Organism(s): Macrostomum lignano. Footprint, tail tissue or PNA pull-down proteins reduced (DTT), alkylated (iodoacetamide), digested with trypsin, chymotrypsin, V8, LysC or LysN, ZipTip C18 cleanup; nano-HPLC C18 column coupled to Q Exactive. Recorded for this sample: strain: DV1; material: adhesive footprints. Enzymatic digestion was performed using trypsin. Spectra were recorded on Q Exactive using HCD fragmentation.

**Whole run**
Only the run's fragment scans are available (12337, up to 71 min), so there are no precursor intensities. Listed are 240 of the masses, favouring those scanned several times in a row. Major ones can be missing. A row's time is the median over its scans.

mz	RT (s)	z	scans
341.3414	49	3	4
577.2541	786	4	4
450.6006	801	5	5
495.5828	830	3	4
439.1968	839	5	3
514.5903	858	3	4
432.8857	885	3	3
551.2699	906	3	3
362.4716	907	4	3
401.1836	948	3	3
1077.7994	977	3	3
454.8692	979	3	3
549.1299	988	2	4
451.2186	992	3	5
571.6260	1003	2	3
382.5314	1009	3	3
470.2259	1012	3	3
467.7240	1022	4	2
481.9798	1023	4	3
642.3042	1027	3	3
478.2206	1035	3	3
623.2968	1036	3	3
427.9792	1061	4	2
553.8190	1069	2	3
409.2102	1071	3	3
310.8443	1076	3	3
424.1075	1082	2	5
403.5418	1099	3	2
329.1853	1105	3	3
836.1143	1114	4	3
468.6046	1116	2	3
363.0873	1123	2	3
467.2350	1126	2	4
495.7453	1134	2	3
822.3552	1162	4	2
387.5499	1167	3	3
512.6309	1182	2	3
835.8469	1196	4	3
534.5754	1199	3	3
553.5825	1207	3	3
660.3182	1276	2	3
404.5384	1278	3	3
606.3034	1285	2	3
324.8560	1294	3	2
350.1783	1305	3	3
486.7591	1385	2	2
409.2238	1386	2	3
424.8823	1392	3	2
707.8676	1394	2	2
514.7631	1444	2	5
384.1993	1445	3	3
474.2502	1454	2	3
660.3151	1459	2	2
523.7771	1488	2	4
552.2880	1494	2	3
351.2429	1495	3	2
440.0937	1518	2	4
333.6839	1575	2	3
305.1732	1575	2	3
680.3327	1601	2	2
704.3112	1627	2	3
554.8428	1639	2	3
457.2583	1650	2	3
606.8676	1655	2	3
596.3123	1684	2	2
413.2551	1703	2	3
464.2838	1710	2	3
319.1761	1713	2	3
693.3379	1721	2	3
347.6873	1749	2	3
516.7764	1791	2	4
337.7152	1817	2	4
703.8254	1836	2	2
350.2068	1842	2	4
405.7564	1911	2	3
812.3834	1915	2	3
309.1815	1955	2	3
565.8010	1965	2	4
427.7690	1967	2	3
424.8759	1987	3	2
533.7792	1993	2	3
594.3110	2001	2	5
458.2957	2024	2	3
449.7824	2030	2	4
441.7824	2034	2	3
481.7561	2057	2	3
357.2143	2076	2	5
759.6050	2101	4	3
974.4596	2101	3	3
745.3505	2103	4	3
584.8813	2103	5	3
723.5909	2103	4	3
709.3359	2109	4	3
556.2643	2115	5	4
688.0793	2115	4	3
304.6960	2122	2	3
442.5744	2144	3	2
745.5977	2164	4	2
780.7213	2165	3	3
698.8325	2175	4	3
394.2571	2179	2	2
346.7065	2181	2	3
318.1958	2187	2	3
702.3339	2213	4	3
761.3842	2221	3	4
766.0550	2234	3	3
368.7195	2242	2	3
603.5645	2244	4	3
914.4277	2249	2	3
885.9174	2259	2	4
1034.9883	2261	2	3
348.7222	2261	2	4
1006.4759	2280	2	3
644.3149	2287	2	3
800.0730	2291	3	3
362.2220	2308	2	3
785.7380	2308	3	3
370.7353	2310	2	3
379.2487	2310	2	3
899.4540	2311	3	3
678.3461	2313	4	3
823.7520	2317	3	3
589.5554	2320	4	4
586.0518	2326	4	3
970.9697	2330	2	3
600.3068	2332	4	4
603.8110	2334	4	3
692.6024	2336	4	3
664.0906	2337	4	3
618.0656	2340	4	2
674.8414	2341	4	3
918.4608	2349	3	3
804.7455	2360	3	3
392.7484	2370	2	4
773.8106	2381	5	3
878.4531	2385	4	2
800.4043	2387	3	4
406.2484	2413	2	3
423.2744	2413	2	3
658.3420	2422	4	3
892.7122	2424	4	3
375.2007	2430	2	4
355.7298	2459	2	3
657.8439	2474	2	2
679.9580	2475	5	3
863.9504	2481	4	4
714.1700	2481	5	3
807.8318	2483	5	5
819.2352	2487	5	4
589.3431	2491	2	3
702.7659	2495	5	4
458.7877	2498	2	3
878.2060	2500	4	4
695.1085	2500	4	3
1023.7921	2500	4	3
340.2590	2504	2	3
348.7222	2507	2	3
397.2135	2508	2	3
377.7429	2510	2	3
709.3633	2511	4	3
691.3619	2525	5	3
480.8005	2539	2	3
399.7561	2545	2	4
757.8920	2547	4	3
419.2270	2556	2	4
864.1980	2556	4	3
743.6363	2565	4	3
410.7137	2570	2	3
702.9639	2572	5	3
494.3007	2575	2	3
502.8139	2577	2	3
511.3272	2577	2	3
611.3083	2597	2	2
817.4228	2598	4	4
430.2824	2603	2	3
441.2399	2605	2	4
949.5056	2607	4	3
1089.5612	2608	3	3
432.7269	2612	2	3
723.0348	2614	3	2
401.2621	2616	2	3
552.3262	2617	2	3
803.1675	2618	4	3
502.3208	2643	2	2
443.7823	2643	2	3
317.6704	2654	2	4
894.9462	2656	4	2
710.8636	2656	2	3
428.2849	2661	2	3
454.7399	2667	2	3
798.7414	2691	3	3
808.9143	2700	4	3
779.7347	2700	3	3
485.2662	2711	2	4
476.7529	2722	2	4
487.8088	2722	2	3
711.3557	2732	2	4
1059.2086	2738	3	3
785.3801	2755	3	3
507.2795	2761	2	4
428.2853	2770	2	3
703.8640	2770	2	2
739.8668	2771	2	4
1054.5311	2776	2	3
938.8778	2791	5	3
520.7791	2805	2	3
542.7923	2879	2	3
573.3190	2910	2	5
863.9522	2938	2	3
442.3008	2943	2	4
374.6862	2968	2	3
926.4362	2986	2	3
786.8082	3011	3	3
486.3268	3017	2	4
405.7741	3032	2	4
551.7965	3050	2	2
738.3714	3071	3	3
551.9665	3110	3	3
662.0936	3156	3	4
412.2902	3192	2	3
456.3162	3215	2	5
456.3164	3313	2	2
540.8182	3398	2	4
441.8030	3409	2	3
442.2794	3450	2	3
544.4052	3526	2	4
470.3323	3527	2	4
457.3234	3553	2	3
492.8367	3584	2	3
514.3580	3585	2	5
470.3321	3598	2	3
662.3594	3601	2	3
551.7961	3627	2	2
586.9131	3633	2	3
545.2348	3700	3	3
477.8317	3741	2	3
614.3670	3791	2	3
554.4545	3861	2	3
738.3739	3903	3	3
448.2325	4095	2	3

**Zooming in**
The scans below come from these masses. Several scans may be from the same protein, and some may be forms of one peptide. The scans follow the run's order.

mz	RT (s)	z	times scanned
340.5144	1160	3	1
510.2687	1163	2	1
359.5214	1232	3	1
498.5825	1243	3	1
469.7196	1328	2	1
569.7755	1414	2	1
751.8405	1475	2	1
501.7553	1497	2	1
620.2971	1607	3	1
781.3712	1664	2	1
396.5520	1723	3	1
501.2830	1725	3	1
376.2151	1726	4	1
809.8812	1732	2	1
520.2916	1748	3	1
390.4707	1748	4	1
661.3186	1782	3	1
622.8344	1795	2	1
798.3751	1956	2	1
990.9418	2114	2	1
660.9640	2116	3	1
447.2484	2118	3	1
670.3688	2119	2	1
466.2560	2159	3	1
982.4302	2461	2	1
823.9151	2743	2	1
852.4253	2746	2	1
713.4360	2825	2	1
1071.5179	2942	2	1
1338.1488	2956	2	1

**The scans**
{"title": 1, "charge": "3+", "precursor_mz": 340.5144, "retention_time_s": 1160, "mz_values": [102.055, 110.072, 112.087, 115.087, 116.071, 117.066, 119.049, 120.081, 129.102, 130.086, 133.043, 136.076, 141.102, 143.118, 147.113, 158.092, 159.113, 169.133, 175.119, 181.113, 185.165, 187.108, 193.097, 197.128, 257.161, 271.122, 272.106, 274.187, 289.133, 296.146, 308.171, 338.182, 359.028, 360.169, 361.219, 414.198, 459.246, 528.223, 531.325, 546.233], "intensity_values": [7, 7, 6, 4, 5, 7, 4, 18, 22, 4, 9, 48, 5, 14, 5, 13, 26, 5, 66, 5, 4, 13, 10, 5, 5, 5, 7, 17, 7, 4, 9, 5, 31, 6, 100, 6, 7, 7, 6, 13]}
Matches:
1) C(+57.02)KAEGISVR: 0.98
Labelled peaks: [(175.12, "y1"), (274.19, "y2"), (361.22, "y3"), (181.11, "y3^2"), (531.33, "y5"), (289.13, "b2"), (360.17, "b3"), (546.23, "b5"), (158.09, "y1-NH3"), (257.16, "y2-NH3"), (271.12, "b2-H2O"), (272.11, "b2-NH3"), (528.22, "b5-H2O"), (133.04, "a1"), (159.11, "int SV-CO"), (187.11, "int SV"), (102.06, "imm. E"), (112.09, "imm. R-NH3")]

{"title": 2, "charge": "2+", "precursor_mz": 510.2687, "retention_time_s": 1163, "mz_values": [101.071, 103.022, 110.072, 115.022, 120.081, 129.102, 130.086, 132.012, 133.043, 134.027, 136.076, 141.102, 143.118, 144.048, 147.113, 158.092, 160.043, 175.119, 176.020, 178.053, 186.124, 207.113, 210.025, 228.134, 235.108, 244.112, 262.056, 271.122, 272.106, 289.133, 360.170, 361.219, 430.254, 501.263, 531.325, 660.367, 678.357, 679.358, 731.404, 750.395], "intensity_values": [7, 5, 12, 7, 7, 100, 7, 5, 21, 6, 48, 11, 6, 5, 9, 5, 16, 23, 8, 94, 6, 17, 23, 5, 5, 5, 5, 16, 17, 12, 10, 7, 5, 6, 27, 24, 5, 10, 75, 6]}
The same neutral mass as scan 1, at another charge and at about the same time. The peaks in common include that scan's b2, b3, y1, y3 and y5.
Matches:
1) C(+57.02)KAEGISVR: 0.99
Labelled peaks: [(175.12, "y1"), (361.22, "y3"), (531.33, "y5"), (660.37, "y6"), (731.40, "y7"), (430.25, "y8^2"), (289.13, "b2"), (360.17, "b3"), (158.09, "y1-NH3"), (271.12, "b2-H2O"), (272.11, "b2-NH3"), (133.04, "a1"), (501.26, "p-H2O^2")]

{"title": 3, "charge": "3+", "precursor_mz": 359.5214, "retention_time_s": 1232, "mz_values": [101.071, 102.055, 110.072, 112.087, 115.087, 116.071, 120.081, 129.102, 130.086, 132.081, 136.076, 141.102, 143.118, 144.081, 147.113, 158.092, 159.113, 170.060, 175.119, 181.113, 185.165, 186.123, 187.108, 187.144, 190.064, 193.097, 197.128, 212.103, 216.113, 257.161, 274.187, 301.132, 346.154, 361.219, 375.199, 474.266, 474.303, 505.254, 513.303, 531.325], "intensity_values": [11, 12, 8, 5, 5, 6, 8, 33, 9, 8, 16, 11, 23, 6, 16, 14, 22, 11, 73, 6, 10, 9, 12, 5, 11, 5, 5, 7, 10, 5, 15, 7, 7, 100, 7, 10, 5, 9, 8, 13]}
Compared with scan 2, this peptide measures about 57.02 Da heavier. Shared peaks include that scan's y1, y3 and y5. Shifted by that mass: that scan's b2 to 346.15.
Matches:
1) (+57.02)-C(+57.02)KAEGISVR: 0.65
2) C(+57.02)K(+57.02)AEGISVR: 0.05
Labelled peaks for the leading candidate: [(175.12, "y1"), (274.19, "y2"), (361.22, "y3"), (181.11, "y3^2"), (474.30, "y4"), (531.33, "y5"), (346.15, "b2"), (158.09, "y1-NH3"), (257.16, "y2-NH3"), (190.06, "a1"), (159.11, "int SV-CO"), (187.11, "int SV"), (102.06, "imm. E"), (112.09, "imm. R-NH3")]

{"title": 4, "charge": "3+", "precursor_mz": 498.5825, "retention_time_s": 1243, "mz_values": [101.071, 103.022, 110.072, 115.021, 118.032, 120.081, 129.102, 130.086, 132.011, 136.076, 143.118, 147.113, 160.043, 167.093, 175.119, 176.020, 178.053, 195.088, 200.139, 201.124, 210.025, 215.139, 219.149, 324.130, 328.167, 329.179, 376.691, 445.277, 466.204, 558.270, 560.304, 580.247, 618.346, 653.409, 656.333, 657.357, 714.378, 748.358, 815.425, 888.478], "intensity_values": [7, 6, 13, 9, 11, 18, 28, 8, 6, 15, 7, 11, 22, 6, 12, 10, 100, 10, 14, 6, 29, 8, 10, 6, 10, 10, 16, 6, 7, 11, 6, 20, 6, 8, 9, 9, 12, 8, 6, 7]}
Matches:
1) GHEAANVTGPDGAAVK: 0.99
Labelled peaks: [(147.11, "y1"), (445.28, "y5"), (560.30, "y6"), (657.36, "y7"), (329.18, "y7^2"), (714.38, "y8"), (815.43, "y9"), (195.09, "b2"), (324.13, "b3"), (466.20, "b5"), (580.25, "b6"), (129.10, "y1-H2O"), (130.09, "y1-NH3"), (167.09, "a2"), (110.07, "imm. H")]

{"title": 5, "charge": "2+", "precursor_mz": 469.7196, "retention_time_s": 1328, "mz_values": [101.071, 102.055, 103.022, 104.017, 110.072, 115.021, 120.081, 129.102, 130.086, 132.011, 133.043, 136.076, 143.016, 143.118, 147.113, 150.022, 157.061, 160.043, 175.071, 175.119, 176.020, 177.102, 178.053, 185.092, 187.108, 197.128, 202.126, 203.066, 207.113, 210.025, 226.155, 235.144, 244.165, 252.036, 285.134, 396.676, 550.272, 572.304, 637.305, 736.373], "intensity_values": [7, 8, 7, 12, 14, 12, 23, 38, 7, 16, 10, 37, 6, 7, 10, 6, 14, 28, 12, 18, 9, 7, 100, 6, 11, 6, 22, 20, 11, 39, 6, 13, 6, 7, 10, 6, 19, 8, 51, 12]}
Matches:
1) SDVSGNFGR: 0.99
Labelled peaks: [(175.12, "y1"), (550.27, "y5"), (637.31, "y6"), (736.37, "y7"), (203.07, "b2"), (175.07, "a2"), (120.08, "imm. F")]

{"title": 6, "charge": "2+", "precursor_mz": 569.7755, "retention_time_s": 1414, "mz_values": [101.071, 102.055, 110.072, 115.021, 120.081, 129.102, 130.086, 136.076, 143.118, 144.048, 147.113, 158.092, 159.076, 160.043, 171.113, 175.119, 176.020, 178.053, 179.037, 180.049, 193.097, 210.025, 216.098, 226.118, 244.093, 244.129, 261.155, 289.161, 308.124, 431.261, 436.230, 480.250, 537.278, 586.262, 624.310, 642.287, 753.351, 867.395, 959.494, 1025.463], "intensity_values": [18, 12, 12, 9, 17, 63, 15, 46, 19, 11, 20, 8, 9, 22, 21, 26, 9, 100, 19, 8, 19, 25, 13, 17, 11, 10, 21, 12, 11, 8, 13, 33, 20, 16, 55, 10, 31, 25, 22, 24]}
Matches:
1) LGTNESTFNR: 0.99
Labelled peaks: [(175.12, "y1"), (289.16, "y2"), (436.23, "y3"), (537.28, "y4"), (624.31, "y5"), (753.35, "y6"), (867.40, "y7"), (1025.46, "y9"), (171.11, "b2"), (158.09, "y1-NH3"), (143.12, "a2"), (102.06, "imm. E"), (120.08, "imm. F")]

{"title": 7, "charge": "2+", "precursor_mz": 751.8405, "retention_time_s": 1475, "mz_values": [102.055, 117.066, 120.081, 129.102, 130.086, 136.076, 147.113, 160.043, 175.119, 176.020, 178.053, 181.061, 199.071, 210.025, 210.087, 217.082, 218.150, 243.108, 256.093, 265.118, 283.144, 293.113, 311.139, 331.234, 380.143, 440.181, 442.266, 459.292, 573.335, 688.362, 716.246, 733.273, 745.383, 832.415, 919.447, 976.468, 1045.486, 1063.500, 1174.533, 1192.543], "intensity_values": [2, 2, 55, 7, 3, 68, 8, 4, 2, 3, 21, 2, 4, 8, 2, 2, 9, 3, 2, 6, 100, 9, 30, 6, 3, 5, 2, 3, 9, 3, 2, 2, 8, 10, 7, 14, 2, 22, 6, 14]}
Matches:
1) FYESGSSGDNQLAK: 0.99
Labelled peaks: [(147.11, "y1"), (218.15, "y2"), (331.23, "y3"), (459.29, "y4"), (573.34, "y5"), (688.36, "y6"), (745.38, "y7"), (832.42, "y8"), (919.45, "y9"), (976.47, "y10"), (1063.50, "y11"), (1192.54, "y12"), (311.14, "b2"), (440.18, "b3"), (129.10, "y1-H2O"), (130.09, "y1-NH3"), (442.27, "y4-NH3"), (1045.49, "y11-H2O"), (1174.53, "y12-H2O"), (283.14, "a2"), (199.07, "int ES-H2O"), (217.08, "int ES"), (243.11, "int NQ"), (265.12, "int YE-CO"), (293.11, "int YE"), (380.14, "int YES"), (102.06, "imm. E"), (120.08, "imm. F"), (136.08, "imm. Y")]

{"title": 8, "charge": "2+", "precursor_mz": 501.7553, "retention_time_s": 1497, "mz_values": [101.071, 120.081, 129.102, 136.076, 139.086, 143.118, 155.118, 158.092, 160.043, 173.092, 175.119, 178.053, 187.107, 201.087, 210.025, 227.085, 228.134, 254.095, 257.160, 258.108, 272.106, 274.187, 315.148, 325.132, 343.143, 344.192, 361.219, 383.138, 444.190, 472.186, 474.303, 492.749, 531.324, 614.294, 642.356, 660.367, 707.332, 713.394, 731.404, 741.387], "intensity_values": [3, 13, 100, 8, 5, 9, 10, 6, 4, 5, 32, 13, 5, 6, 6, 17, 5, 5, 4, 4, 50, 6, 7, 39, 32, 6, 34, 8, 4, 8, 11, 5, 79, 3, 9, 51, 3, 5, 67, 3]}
Against scan 1, this peptide measures about 17.03 Da lighter. Shared peaks include that scan's y1, y2, y3 and y5. Moved by the same mass: that scan's b2 to 272.11, b3 to 343.14.
Matches:
1) C(+39.99)KAEGISVR: 0.75
Labelled peaks: [(175.12, "y1"), (274.19, "y2"), (361.22, "y3"), (474.30, "y4"), (531.32, "y5"), (660.37, "y6"), (731.40, "y7"), (272.11, "b2"), (343.14, "b3"), (472.19, "b4"), (158.09, "y1-NH3"), (257.16, "y2-NH3"), (344.19, "y3-NH3"), (642.36, "y6-H2O"), (713.39, "y7-H2O"), (254.10, "b2-H2O"), (325.13, "b3-H2O"), (315.15, "a3"), (444.19, "a4"), (492.75, "p-H2O^2"), (173.09, "int AE-CO"), (187.11, "int SV"), (201.09, "int AE"), (258.11, "int AEG")]

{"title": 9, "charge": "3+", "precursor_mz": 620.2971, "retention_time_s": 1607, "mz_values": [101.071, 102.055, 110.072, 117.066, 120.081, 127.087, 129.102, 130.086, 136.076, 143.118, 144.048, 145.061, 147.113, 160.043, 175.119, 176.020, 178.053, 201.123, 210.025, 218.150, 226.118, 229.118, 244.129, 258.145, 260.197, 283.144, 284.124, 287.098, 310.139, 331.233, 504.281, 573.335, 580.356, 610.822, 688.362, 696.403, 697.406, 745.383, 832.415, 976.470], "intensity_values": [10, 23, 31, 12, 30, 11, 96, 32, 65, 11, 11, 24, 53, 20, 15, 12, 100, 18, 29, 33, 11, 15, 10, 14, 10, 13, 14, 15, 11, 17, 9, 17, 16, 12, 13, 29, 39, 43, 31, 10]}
Against scan 7, this peptide measures about 356.20 Da heavier. The peaks in common include scan 7's y1, y2, y3, y5, y6, y7, y8 and y10.
Matches:
1) LDKFYESGSSGDNQLAK: 0.99
Labelled peaks: [(147.11, "y1"), (218.15, "y2"), (331.23, "y3"), (573.34, "y5"), (688.36, "y6"), (745.38, "y7"), (832.42, "y8"), (976.47, "y10"), (229.12, "b2"), (504.28, "b4"), (129.10, "y1-H2O"), (130.09, "y1-NH3"), (244.13, "b4-NH3^2"), (201.12, "a2"), (117.07, "int SG-CO"), (145.06, "int SG"), (287.10, "int GDN"), (101.07, "imm. Q"), (102.06, "imm. E"), (120.08, "imm. F"), (136.08, "imm. Y")]

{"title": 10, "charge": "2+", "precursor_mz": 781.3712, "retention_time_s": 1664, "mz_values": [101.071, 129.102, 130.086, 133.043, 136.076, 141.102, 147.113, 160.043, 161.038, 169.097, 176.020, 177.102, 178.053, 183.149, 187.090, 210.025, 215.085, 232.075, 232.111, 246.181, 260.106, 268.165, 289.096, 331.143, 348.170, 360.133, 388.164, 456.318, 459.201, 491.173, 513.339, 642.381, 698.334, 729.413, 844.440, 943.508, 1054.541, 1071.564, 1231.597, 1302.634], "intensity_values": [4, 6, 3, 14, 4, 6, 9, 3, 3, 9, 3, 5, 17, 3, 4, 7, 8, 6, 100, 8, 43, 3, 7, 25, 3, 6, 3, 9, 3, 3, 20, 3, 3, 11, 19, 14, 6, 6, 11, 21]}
Matches:
1) C(+57.02)VAC(+57.02)QVDSEGPIVK: 0.99
Labelled peaks: [(147.11, "y1"), (246.18, "y2"), (456.32, "y4"), (513.34, "y5"), (642.38, "y6"), (729.41, "y7"), (844.44, "y8"), (943.51, "y9"), (1071.56, "y10"), (1231.60, "y11"), (1302.63, "y12"), (260.11, "b2"), (331.14, "b3"), (491.17, "b4"), (129.10, "y1-H2O"), (130.09, "y1-NH3"), (1054.54, "y10-NH3"), (133.04, "a1"), (232.11, "a2"), (232.08, "int AC(+57.02)"), (268.17, "int GPI"), (289.10, "int C(+57.02)Q"), (360.13, "int AC(+57.02)Q"), (388.16, "int C(+57.02)QV"), (459.20, "int VAC(+57.02)Q"), (101.07, "imm. Q")]

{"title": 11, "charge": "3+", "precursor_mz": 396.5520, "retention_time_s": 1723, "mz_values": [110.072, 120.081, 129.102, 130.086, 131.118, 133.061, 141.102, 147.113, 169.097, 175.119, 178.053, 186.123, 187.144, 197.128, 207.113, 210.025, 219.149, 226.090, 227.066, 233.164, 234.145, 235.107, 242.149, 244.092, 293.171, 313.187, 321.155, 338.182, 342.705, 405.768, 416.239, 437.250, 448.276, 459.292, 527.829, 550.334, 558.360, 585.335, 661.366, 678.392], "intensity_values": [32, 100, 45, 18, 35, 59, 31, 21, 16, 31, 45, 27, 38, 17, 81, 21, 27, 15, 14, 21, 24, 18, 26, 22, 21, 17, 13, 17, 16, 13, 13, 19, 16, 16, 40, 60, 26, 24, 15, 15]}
Matches:
1) DQIFVHTISK: 0.99
Labelled peaks: [(147.11, "y1"), (234.15, "y2"), (448.28, "y4"), (585.34, "y5"), (293.17, "y5^2"), (342.71, "y6^2"), (416.24, "y7^2"), (244.09, "b2"), (129.10, "y1-H2O"), (130.09, "y1-NH3"), (227.07, "b2-NH3"), (338.18, "int VHT"), (110.07, "imm. H"), (120.08, "imm. F")]

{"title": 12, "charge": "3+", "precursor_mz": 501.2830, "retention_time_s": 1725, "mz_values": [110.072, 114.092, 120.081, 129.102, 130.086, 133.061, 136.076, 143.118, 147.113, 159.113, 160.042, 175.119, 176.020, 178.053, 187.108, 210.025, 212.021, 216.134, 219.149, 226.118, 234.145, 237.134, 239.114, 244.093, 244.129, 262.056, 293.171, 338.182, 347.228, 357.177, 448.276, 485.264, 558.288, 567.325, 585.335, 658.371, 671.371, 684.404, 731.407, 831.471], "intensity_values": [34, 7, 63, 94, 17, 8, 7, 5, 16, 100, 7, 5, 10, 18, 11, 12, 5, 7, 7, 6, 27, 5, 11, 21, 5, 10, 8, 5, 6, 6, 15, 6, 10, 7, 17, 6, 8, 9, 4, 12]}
Relative to scan 11, this peptide measures about 314.19 Da heavier. Shared peaks include scan 11's y1, y2, y4, y5 and y5^2. Moved by the same mass: scan 11's b2 to 558.29 (b5 here).
Matches:
1) SVKDQIFVHTISK: 0.99
Labelled peaks: [(147.11, "y1"), (234.15, "y2"), (347.23, "y3"), (448.28, "y4"), (585.34, "y5"), (293.17, "y5^2"), (684.40, "y6"), (831.47, "y7"), (658.37, "y11^2"), (187.11, "b2"), (558.29, "b5"), (671.37, "b6"), (129.10, "y1-H2O"), (130.09, "y1-NH3"), (216.13, "y2-H2O"), (567.33, "y5-H2O"), (159.11, "a2"), (237.13, "int VH"), (239.11, "int HT"), (244.09, "int DQ"), (244.13, "int KD"), (338.18, "int VHT"), (357.18, "int DQI"), (110.07, "imm. H"), (120.08, "imm. F")]

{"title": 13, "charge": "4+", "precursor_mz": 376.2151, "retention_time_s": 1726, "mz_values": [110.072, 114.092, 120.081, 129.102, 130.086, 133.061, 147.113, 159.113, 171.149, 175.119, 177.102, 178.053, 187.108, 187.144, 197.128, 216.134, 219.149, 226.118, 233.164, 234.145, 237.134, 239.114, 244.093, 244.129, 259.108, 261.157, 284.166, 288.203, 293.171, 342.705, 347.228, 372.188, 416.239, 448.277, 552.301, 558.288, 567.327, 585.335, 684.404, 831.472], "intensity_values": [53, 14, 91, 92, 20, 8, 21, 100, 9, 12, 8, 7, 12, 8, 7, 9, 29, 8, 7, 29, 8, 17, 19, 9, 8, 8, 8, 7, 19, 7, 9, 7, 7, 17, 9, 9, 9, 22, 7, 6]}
Same neutral mass as scan 12, in a different charge state and at about the same time. The peaks in common include scan 12's y1, y2, y3, y4, y5, y5^2, y6 and y7.
Matches:
1) SVKDQIFVHTISK: 0.99
Labelled peaks: [(147.11, "y1"), (234.15, "y2"), (347.23, "y3"), (448.28, "y4"), (585.34, "y5"), (293.17, "y5^2"), (684.40, "y6"), (342.71, "y6^2"), (831.47, "y7"), (416.24, "y7^2"), (187.11, "b2"), (558.29, "b5"), (129.10, "y1-H2O"), (130.09, "y1-NH3"), (216.13, "y2-H2O"), (567.33, "y5-H2O"), (284.17, "y5-H2O^2"), (159.11, "a2"), (237.13, "int VH"), (239.11, "int HT"), (244.09, "int DQ"), (244.13, "int KD"), (372.19, "int KDQ"), (110.07, "imm. H"), (120.08, "imm. F")]

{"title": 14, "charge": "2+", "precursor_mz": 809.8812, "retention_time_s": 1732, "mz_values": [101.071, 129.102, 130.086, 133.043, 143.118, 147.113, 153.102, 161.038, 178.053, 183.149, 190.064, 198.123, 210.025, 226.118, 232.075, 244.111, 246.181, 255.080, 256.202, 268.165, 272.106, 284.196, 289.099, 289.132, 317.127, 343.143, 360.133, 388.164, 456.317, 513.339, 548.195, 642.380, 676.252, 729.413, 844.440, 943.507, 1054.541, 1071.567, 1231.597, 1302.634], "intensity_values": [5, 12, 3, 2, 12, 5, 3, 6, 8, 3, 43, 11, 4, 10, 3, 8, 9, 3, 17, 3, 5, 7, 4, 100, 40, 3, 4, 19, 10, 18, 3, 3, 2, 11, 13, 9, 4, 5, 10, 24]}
Relative to scan 10, this peptide measures about 57.02 Da heavier. Shared peaks include scan 10's y5, y6, y7, y8, y9, y10, y11 and y12. Shifted by that mass: scan 10's b2 to 317.13, b3 to 388.16, b4 to 548.20.
Matches:
1) (+57.02)-C(+57.02)VAC(+57.02)QVDSEGPIVK: 0.60
Labelled peaks: [(147.11, "y1"), (246.18, "y2"), (456.32, "y4"), (513.34, "y5"), (642.38, "y6"), (729.41, "y7"), (844.44, "y8"), (943.51, "y9"), (1071.57, "y10"), (1231.60, "y11"), (1302.63, "y12"), (317.13, "b2"), (388.16, "b3"), (548.20, "b4"), (676.25, "b5"), (129.10, "y1-H2O"), (130.09, "y1-NH3"), (1054.54, "y10-NH3"), (190.06, "a1"), (289.13, "a2"), (232.08, "int AC(+57.02)"), (268.17, "int GPI"), (289.10, "int C(+57.02)Q"), (360.13, "int AC(+57.02)Q"), (101.07, "imm. Q"), (133.04, "imm. C(cam)")]

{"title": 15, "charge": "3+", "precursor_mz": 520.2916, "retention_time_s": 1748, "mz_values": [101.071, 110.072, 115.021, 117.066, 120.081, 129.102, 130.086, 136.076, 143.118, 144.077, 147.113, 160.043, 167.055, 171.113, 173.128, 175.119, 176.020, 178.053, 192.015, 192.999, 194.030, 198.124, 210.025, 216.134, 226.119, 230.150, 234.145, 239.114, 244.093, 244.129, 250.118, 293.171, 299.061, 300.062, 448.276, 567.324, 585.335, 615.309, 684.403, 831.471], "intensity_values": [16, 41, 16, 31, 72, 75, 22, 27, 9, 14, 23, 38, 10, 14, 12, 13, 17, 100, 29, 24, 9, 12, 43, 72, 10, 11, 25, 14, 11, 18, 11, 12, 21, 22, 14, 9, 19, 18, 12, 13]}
Against scan 13, this peptide measures about 57.02 Da heavier. Recurring here: that scan's y1, y2, y4, y5, y5^2, y6 and y7. Moved by the same mass: that scan's b2 to 244.13, b5 to 615.31.
Matches:
1) (+57.02)-SVKDQIFVHTISK: 0.70
Labelled peaks: [(147.11, "y1"), (234.15, "y2"), (448.28, "y4"), (585.34, "y5"), (293.17, "y5^2"), (684.40, "y6"), (831.47, "y7"), (244.13, "b2"), (615.31, "b5"), (129.10, "y1-H2O"), (130.09, "y1-NH3"), (567.32, "y5-H2O"), (226.12, "b2-H2O"), (117.07, "a1"), (216.13, "a2"), (239.11, "int HT"), (244.09, "int DQ"), (101.07, "imm. Q"), (110.07, "imm. H"), (120.08, "imm. F")]

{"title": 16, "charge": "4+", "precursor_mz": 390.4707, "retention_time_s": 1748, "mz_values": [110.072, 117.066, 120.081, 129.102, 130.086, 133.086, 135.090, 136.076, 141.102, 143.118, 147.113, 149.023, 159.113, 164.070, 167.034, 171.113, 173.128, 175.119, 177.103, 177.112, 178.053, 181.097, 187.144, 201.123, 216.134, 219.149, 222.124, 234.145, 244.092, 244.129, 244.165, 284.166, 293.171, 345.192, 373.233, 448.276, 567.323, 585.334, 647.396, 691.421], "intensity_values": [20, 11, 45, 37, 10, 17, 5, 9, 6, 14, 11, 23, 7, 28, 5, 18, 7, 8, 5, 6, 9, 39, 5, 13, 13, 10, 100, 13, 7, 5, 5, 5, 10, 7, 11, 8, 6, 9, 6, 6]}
Matches:
1) (+57.02)-SVKDQIFVHTISK: 0.35
Labelled peaks: [(147.11, "y1"), (234.15, "y2"), (448.28, "y4"), (585.33, "y5"), (293.17, "y5^2"), (244.13, "b2"), (129.10, "y1-H2O"), (130.09, "y1-NH3"), (567.32, "y5-H2O"), (284.17, "y5-H2O^2"), (117.07, "a1"), (216.13, "a2"), (110.07, "imm. H"), (120.08, "imm. F")]

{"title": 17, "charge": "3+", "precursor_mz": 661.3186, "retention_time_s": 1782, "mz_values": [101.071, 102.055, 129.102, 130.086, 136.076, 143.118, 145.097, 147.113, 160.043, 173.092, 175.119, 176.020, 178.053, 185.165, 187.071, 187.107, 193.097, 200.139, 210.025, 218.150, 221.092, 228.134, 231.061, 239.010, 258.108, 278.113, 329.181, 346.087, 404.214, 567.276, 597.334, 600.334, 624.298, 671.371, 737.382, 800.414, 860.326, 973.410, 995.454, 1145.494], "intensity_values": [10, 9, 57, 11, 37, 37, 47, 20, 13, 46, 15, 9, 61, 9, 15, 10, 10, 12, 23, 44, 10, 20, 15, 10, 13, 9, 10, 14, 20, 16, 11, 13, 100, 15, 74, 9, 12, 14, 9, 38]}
Matches:
1) TAIKDAAEDDDVIGYGEAK via the M+1 peak: 0.99
Labelled peaks: [(147.11, "y1"), (218.15, "y2"), (404.21, "y4"), (567.28, "y5"), (624.30, "y6"), (737.38, "y7"), (173.09, "b2"), (600.33, "b6"), (671.37, "b7"), (800.41, "b8"), (1145.49, "b11"), (129.10, "y1-H2O"), (130.09, "y1-NH3"), (200.14, "y2-H2O"), (329.18, "y3-H2O"), (145.10, "a2"), (187.07, "int DA"), (193.10, "int GY-CO"), (221.09, "int GY"), (231.06, "int DD"), (258.11, "int DAA"), (278.11, "int GYG"), (346.09, "int DDD"), (102.06, "imm. E"), (136.08, "imm. Y")]

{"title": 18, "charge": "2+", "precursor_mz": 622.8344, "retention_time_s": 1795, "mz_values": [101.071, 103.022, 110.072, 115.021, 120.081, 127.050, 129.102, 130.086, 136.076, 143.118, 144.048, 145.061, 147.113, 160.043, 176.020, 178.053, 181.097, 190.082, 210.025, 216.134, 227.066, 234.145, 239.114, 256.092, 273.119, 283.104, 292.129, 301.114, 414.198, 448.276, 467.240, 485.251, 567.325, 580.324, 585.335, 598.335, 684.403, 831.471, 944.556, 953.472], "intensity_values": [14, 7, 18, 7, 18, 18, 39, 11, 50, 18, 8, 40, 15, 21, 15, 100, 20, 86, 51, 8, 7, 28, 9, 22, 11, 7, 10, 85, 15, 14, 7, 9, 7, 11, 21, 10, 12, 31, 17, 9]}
Compared with scan 11, the neutral mass is about 57.02 Da heavier. Recurring here: that scan's y1, y2, y4 and y5. Moved by the same mass: scan 11's b2 to 301.11.
Matches:
1) (+57.02)-DQIFVHTISK: 0.55
2) D(+57.02)QIFVHTISK: 0.10
Labelled peaks for the leading candidate: [(147.11, "y1"), (234.15, "y2"), (448.28, "y4"), (585.34, "y5"), (684.40, "y6"), (831.47, "y7"), (944.56, "y8"), (301.11, "b2"), (414.20, "b3"), (129.10, "y1-H2O"), (130.09, "y1-NH3"), (216.13, "y2-H2O"), (567.33, "y5-H2O"), (283.10, "b2-H2O"), (145.06, "a1"), (273.12, "a2"), (485.25, "int FVHT"), (101.07, "imm. Q"), (110.07, "imm. H"), (120.08, "imm. F")]

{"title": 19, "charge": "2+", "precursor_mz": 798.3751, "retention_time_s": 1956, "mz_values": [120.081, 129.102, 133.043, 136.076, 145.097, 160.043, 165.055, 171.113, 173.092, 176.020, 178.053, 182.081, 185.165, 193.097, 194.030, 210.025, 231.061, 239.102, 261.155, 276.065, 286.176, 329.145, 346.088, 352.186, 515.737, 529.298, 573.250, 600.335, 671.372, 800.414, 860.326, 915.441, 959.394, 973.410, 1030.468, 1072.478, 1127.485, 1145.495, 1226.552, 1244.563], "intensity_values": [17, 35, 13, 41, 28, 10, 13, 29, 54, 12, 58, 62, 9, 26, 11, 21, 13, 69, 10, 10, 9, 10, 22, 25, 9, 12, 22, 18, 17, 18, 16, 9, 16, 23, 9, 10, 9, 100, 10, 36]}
Matches:
1) TAIKDAAEDDDVIGY: 0.99
Labelled peaks: [(182.08, "y1"), (239.10, "y2"), (352.19, "y3"), (173.09, "b2"), (286.18, "b3"), (529.30, "b5"), (600.34, "b6"), (671.37, "b7"), (800.41, "b8"), (915.44, "b9"), (1030.47, "b10"), (515.74, "b10^2"), (1145.50, "b11"), (573.25, "b11^2"), (1244.56, "b12"), (1127.49, "b11-H2O"), (1226.55, "b12-H2O"), (145.10, "a2"), (171.11, "int IG"), (231.06, "int DD"), (346.09, "int DDD"), (136.08, "imm. Y")]

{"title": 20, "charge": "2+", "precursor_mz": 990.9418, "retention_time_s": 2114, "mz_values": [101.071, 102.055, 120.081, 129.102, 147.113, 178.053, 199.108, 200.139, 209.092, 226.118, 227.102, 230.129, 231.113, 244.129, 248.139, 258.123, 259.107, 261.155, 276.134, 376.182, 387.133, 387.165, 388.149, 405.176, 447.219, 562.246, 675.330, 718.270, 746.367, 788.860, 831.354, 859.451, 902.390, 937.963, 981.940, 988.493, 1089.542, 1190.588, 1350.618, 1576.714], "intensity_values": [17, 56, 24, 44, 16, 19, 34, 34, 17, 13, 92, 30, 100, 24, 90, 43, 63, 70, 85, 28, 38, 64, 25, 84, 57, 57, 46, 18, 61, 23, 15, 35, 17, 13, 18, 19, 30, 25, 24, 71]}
Matches:
1) QFEPEC(+57.02)TTELALDADNK: 0.99
Labelled peaks: [(147.11, "y1"), (261.16, "y2"), (376.18, "y3"), (447.22, "y4"), (562.25, "y5"), (675.33, "y6"), (746.37, "y7"), (859.45, "y8"), (988.49, "y9"), (1089.54, "y10"), (1190.59, "y11"), (1350.62, "y12"), (1576.71, "y14"), (788.86, "y14^2"), (276.13, "b2"), (405.18, "b3"), (129.10, "y1-H2O"), (244.13, "y2-NH3"), (258.12, "b2-H2O"), (259.11, "b2-NH3"), (387.17, "b3-H2O"), (388.15, "b3-NH3"), (101.07, "a1"), (248.14, "a2"), (981.94, "p-H2O^2"), (199.11, "int EP-CO"), (209.09, "int EP-H2O"), (227.10, "int EP"), (387.13, "int PEC(+57.02)"), (718.27, "int PEC(+57.02)TTE"), (102.06, "imm. E"), (120.08, "imm. F")]

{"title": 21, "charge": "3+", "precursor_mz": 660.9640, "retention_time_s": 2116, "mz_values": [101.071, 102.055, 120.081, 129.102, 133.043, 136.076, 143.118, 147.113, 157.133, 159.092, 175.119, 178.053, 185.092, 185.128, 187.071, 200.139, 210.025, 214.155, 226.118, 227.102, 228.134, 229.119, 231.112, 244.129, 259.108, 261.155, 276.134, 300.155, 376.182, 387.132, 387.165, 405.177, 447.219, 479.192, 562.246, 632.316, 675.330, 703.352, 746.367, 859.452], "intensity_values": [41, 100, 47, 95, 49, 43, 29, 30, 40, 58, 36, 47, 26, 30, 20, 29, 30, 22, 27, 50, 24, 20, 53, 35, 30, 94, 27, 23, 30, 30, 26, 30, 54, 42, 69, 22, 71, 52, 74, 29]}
The same neutral mass as scan 20, at another charge and at about the same time. The peaks in common include that scan's y1, y2, y3, y4, y5, y6, y7 and y8.
Matches:
1) QFEPEC(+57.02)TTELALDADNK: 0.99
Labelled peaks: [(147.11, "y1"), (261.16, "y2"), (376.18, "y3"), (447.22, "y4"), (562.25, "y5"), (675.33, "y6"), (746.37, "y7"), (859.45, "y8"), (276.13, "b2"), (405.18, "b3"), (129.10, "y1-H2O"), (244.13, "y2-NH3"), (259.11, "b2-NH3"), (387.17, "b3-H2O"), (101.07, "a1"), (157.13, "int LA-CO"), (185.13, "int LA"), (187.07, "int DA"), (227.10, "int EP"), (229.12, "int LD"), (300.16, "int ALD"), (387.13, "int PEC(+57.02)"), (102.06, "imm. E"), (120.08, "imm. F"), (133.04, "imm. C(cam)")]

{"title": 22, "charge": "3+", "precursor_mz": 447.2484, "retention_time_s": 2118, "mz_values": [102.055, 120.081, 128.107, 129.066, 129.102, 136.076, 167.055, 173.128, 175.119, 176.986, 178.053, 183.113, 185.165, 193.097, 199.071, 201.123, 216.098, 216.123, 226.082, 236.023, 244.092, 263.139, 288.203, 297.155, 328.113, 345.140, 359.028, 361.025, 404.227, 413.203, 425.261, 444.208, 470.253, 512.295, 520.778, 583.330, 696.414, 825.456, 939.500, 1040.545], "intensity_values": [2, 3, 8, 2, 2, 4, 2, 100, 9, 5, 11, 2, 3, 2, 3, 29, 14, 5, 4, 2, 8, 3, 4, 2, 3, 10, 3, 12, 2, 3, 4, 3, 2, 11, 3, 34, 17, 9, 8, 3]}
Matches:
1) SLVTNEIASHLR: 0.99
Labelled peaks: [(175.12, "y1"), (288.20, "y2"), (425.26, "y3"), (512.30, "y4"), (583.33, "y5"), (696.41, "y6"), (825.46, "y7"), (939.50, "y8"), (470.25, "y8^2"), (1040.55, "y9"), (520.78, "y9^2"), (201.12, "b2"), (404.23, "y7-H2O^2"), (183.11, "b2-H2O"), (173.13, "a2"), (216.10, "int TN"), (226.08, "int NE-H2O"), (244.09, "int NE"), (345.14, "int TNE"), (444.21, "int VTNE"), (102.06, "imm. E")]

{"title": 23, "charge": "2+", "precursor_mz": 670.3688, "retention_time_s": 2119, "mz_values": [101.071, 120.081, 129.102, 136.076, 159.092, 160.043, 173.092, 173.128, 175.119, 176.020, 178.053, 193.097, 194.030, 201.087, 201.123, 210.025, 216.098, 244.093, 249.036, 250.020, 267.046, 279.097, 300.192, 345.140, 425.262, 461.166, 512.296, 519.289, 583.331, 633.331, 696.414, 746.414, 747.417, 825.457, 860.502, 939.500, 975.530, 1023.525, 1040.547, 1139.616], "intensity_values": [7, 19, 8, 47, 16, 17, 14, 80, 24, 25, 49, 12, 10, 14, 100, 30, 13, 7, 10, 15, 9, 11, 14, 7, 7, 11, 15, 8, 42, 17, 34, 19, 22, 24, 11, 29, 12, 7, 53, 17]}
The same neutral mass as scan 22, at another charge and at about the same time. Shared peaks include scan 22's y1, y3, y4, y5, y6, y7, y8 and y9.
Matches:
1) SLVTNEIASHLR: 0.99
Labelled peaks: [(175.12, "y1"), (425.26, "y3"), (512.30, "y4"), (583.33, "y5"), (696.41, "y6"), (825.46, "y7"), (939.50, "y8"), (1040.55, "y9"), (1139.62, "y10"), (201.12, "b2"), (300.19, "b3"), (1023.53, "y9-NH3"), (173.13, "a2"), (216.10, "int TN"), (244.09, "int NE"), (345.14, "int TNE")]

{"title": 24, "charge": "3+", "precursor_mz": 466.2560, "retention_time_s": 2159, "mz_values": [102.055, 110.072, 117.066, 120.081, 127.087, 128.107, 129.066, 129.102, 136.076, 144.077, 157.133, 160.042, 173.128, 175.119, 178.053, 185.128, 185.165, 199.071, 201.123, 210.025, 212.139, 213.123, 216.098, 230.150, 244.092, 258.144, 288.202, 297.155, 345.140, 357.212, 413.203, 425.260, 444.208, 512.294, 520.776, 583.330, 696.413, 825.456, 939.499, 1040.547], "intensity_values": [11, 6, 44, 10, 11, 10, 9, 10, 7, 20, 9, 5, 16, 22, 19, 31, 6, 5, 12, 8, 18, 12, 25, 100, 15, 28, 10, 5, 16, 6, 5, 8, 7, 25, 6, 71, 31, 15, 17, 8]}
Relative to scan 22, this peptide measures about 57.02 Da heavier. Recurring here: that scan's y3, y4, y5, y6, y7, y8, y9 and y9^2. Moved by the same mass: that scan's b2 to 258.14.
Matches:
1) (+57.02)-SLVTNEIASHLR: 0.70
Labelled peaks: [(175.12, "y1"), (288.20, "y2"), (425.26, "y3"), (512.29, "y4"), (583.33, "y5"), (696.41, "y6"), (825.46, "y7"), (939.50, "y8"), (1040.55, "y9"), (520.78, "y9^2"), (258.14, "b2"), (357.21, "b3"), (117.07, "a1"), (230.15, "a2"), (157.13, "int IA-CO"), (173.13, "int VT-CO"), (185.13, "int IA"), (201.12, "int VT"), (216.10, "int TN"), (244.09, "int NE"), (345.14, "int TNE"), (444.21, "int VTNE"), (102.06, "imm. E"), (110.07, "imm. H")]

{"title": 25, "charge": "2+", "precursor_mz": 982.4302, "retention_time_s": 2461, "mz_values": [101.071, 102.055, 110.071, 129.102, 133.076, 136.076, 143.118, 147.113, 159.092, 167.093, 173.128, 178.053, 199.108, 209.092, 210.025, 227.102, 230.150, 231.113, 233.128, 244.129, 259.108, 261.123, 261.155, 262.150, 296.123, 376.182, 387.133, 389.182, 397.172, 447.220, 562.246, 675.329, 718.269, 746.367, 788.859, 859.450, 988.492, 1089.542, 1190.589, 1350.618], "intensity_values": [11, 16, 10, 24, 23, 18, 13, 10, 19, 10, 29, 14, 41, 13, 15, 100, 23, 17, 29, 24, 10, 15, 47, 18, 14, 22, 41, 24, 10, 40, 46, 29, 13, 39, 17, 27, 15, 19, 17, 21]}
Compared with scan 20, this peptide measures about 17.02 Da lighter. Shared peaks include that scan's y6, y7, y8, y9, y10, y11, y12 and y14^2. Moved by the same mass: scan 20's b2 to 259.11.
Matches:
1) (-17.03)-QFEPEC(+57.02)TTELALDADNK: 0.99
Labelled peaks: [(147.11, "y1"), (261.16, "y2"), (376.18, "y3"), (447.22, "y4"), (562.25, "y5"), (675.33, "y6"), (746.37, "y7"), (859.45, "y8"), (988.49, "y9"), (1089.54, "y10"), (1190.59, "y11"), (1350.62, "y12"), (788.86, "y14^2"), (259.11, "b2"), (129.10, "y1-H2O"), (244.13, "y2-NH3"), (231.11, "a2"), (199.11, "int EP-CO"), (209.09, "int EP-H2O"), (227.10, "int EP"), (387.13, "int PEC(+57.02)"), (718.27, "int PEC(+57.02)TTE"), (101.07, "imm. Q"), (102.06, "imm. E")]

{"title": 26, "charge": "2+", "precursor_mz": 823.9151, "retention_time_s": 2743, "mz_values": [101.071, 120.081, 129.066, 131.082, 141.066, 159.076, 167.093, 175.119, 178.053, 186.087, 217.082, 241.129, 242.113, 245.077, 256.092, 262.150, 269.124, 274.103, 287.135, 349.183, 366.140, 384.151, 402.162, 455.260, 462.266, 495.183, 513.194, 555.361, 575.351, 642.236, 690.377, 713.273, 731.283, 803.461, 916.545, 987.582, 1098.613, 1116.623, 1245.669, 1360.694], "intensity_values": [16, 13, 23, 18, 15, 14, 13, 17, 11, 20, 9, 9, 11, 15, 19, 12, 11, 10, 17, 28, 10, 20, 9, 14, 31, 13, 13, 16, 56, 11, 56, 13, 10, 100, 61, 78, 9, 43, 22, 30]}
Matches:
1) GAGTDEEAIIDILSSR: 0.99
Labelled peaks: [(175.12, "y1"), (262.15, "y2"), (349.18, "y3"), (462.27, "y4"), (575.35, "y5"), (690.38, "y6"), (803.46, "y7"), (916.55, "y8"), (987.58, "y9"), (1116.62, "y10"), (1245.67, "y11"), (1360.69, "y12"), (129.07, "b2"), (186.09, "b3"), (287.14, "b4"), (402.16, "b5"), (731.28, "b8"), (1098.61, "y10-H2O"), (269.12, "b4-H2O"), (384.15, "b5-H2O"), (513.19, "b6-H2O"), (642.24, "b7-H2O"), (713.27, "b8-H2O"), (101.07, "a2"), (131.08, "int GT-CO"), (141.07, "int GT-H2O"), (159.08, "int GT"), (217.08, "int TD"), (245.08, "int DE"), (256.09, "int GTD-H2O"), (274.10, "int GTD")]

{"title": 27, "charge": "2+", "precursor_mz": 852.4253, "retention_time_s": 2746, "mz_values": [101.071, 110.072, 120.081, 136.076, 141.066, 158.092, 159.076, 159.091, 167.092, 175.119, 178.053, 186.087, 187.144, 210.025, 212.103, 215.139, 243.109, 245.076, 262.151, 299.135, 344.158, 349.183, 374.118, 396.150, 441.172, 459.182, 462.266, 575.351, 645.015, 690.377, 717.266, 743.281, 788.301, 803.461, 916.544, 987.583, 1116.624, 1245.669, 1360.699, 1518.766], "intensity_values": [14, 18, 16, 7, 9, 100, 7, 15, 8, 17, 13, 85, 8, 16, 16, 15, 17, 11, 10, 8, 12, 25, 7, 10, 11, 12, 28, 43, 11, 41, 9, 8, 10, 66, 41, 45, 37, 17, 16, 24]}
Compared with scan 26, the neutral mass is about 57.02 Da heavier. Shared peaks include that scan's y5, y6, y7, y8, y9, y10, y11 and y12. Moved by the same mass: that scan's b2 to 186.09, b3 to 243.11, b4 to 344.16, b5 to 459.18, b8 to 788.30.
Matches:
1) (+57.02)-GAGTDEEAIIDILSSR: 0.70
Labelled peaks: [(175.12, "y1"), (262.15, "y2"), (349.18, "y3"), (462.27, "y4"), (575.35, "y5"), (690.38, "y6"), (803.46, "y7"), (916.54, "y8"), (987.58, "y9"), (1116.62, "y10"), (1245.67, "y11"), (1360.70, "y12"), (1518.77, "y14"), (186.09, "b2"), (243.11, "b3"), (344.16, "b4"), (459.18, "b5"), (717.27, "b7"), (788.30, "b8"), (441.17, "b5-H2O"), (158.09, "a2"), (141.07, "int GT-H2O"), (159.08, "int GT"), (245.08, "int DE"), (374.12, "int DEE")]

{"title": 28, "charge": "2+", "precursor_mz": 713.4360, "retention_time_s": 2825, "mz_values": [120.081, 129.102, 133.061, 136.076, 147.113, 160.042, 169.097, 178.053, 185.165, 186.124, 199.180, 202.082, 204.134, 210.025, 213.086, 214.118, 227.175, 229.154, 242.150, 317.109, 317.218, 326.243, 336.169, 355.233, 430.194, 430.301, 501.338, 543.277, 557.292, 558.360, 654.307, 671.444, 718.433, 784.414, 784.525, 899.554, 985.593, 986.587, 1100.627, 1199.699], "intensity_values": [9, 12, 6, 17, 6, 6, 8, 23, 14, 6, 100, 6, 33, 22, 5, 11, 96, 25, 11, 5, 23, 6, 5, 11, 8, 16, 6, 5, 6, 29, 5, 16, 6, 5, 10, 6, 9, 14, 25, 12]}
Matches:
1) ILVNSDLIGAIIGK: 0.99
Labelled peaks: [(147.11, "y1"), (204.13, "y2"), (317.22, "y3"), (430.30, "y4"), (501.34, "y5"), (558.36, "y6"), (671.44, "y7"), (784.53, "y8"), (899.55, "y9"), (986.59, "y10"), (1100.63, "y11"), (1199.70, "y12"), (227.18, "b2"), (326.24, "b3"), (129.10, "y1-H2O"), (186.12, "y2-H2O"), (199.18, "a2"), (202.08, "int NS"), (214.12, "int VN"), (242.15, "int IGA"), (317.11, "int NSD"), (355.23, "int LIGA"), (430.19, "int NSDL")]

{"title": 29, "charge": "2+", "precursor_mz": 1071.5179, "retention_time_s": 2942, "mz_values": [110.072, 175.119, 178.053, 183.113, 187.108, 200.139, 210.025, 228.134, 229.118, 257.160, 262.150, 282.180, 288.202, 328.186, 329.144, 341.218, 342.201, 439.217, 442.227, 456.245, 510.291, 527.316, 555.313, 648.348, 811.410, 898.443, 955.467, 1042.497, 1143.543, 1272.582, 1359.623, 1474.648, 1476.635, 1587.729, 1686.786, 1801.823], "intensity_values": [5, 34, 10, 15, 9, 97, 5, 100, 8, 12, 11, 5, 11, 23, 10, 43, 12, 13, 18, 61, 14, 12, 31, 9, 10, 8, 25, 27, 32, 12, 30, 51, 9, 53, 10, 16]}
Matches:
1) NLLDVIDSETSGSYC(+57.02)SLLR: 0.99
Labelled peaks: [(175.12, "y1"), (288.20, "y2"), (648.35, "y5"), (811.41, "y6"), (898.44, "y7"), (955.47, "y8"), (1042.50, "y9"), (1143.54, "y10"), (1272.58, "y11"), (1359.62, "y12"), (1474.65, "y13"), (1587.73, "y14"), (1686.79, "y15"), (1801.82, "y16"), (228.13, "b2"), (341.22, "b3"), (456.25, "b4"), (555.31, "b5"), (439.22, "b4-NH3"), (200.14, "a2"), (527.32, "a5"), (229.12, "int LD"), (328.19, "int LDV"), (342.20, "int LLD")]

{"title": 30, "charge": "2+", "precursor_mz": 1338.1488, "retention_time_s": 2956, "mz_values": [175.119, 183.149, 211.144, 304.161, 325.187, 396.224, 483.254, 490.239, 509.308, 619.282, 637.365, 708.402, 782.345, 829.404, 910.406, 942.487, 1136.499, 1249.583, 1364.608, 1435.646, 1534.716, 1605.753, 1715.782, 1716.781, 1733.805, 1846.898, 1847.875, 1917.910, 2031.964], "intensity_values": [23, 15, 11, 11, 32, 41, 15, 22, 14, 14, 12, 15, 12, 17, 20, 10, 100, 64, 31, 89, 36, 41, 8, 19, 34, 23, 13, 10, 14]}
Matches:
1) TSSASPINALQAVADLPEQYEWER: 0.99
Labelled peaks: [(175.12, "y1"), (304.16, "y2"), (490.24, "y3"), (619.28, "y4"), (782.35, "y5"), (910.41, "y6"), (1136.50, "y8"), (1249.58, "y9"), (1364.61, "y10"), (1435.65, "y11"), (1534.72, "y12"), (1605.75, "y13"), (1733.81, "y14"), (1846.90, "y15"), (2031.96, "y17"), (829.40, "b9"), (942.49, "b10"), (1716.78, "y14-NH3"), (183.15, "int PI-CO"), (211.14, "int PI"), (325.19, "int PIN"), (396.22, "int PINA"), (509.31, "int PINAL"), (637.37, "int PINALQ")]

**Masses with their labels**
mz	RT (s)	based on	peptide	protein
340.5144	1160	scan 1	C(+57.02)KAEGISVR	VWFD domain-containing protein (A0A1I8GGF5)
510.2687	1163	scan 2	C(+57.02)KAEGISVR	VWFD domain-containing protein (A0A1I8GGF5)
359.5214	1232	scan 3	(+57.02)-C(+57.02)KAEGISVR (uncertain)	VWFD domain-containing protein (A0A1I8GGF5), if the peptide is right
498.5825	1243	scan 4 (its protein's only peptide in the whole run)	GHEAANVTGPDGAAVK	Uncharacterized protein (A0A267FQF8) (rests on one peptide)
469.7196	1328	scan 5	SDVSGNFGR	Annexin (A0A1I8JGD2)
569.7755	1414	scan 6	LGTNESTFNR	Annexin (A0A1I8JGD2)
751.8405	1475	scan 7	FYESGSSGDNQLAK	VWFD domain-containing protein (A0A1I8GGF5)
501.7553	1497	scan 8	C(+39.99)KAEGISVR (uncertain)	VWFD domain-containing protein (A0A1I8GGF5), if the peptide is right
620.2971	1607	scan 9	LDKFYESGSSGDNQLAK	VWFD domain-containing protein (A0A1I8GGF5)
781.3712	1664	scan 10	C(+57.02)VAC(+57.02)QVDSEGPIVK	VWFD domain-containing protein (A0A1I8GGF5)
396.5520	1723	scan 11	DQIFVHTISK	VWFD domain-containing protein (A0A1I8GGF5)
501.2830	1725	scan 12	SVKDQIFVHTISK	VWFD domain-containing protein (A0A1I8GGF5)
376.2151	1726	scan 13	SVKDQIFVHTISK	VWFD domain-containing protein (A0A1I8GGF5)
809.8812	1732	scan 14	(+57.02)-C(+57.02)VAC(+57.02)QVDSEGPIVK (uncertain)	VWFD domain-containing protein (A0A1I8GGF5), if the peptide is right
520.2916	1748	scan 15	(+57.02)-SVKDQIFVHTISK (uncertain)	VWFD domain-containing protein (A0A1I8GGF5), if the peptide is right
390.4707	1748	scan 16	(+57.02)-SVKDQIFVHTISK (only a guess)	VWFD domain-containing protein (A0A1I8GGF5), if the peptide is right
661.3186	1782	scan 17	TAIKDAAEDDDVIGYGEAK via the M+1 peak	VWFD domain-containing protein (A0A1I8GGF5)
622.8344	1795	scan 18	(+57.02)-DQIFVHTISK (uncertain)	VWFD domain-containing protein (A0A1I8GGF5), if the peptide is right
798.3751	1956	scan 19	TAIKDAAEDDDVIGY	VWFD domain-containing protein (A0A1I8GGF5)
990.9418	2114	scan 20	QFEPEC(+57.02)TTELALDADNK	VWFD domain-containing protein (A0A1I8GGF5)
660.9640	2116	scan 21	QFEPEC(+57.02)TTELALDADNK	VWFD domain-containing protein (A0A1I8GGF5)
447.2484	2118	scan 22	SLVTNEIASHLR	VWFD domain-containing protein (A0A1I8GGF5)
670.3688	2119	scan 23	SLVTNEIASHLR	VWFD domain-containing protein (A0A1I8GGF5)
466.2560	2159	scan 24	(+57.02)-SLVTNEIASHLR (uncertain)	VWFD domain-containing protein (A0A1I8GGF5), if the peptide is right
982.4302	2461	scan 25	(-17.03)-QFEPEC(+57.02)TTELALDADNK	VWFD domain-containing protein (A0A1I8GGF5)
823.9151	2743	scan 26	GAGTDEEAIIDILSSR	Annexin (A0A1I8JGD2)
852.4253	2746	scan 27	(+57.02)-GAGTDEEAIIDILSSR (uncertain)	Annexin (A0A1I8JGD2), if the peptide is right
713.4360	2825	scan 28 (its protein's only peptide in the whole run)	ILVNSDLIGAIIGK	RRM domain-containing protein (A0A267FWW2) (rests on one peptide)
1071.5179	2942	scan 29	NLLDVIDSETSGSYC(+57.02)SLLR	Annexin (A0A1I8JGD2)
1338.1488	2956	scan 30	TSSASPINALQAVADLPEQYEWER	VWFD domain-containing protein (A0A1I8GGF5)

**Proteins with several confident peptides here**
- Scans 1, 2, 7, 9, 10, 11, 12, 13, 17, 19, 20, 21, 22, 23, 25 and 30: 11 peptides of VWFD domain-containing protein (A0A1I8GGF5). These scans cover residues 3621-3629, 3634-3647, 3743-3766, 3797-3828, 3846-3862 and 3870-3898 of its 3924 residues. Scans 3, 8, 14, 15, 16, 18 and 24 may belong here too.
- Scans 5, 6, 26 and 29: 4 peptides of Annexin (A0A1I8JGD2). These scans cover residues 97-112, 138-146, 182-191 and 215-233 of its 314 residues. Scan 27 may belong here too.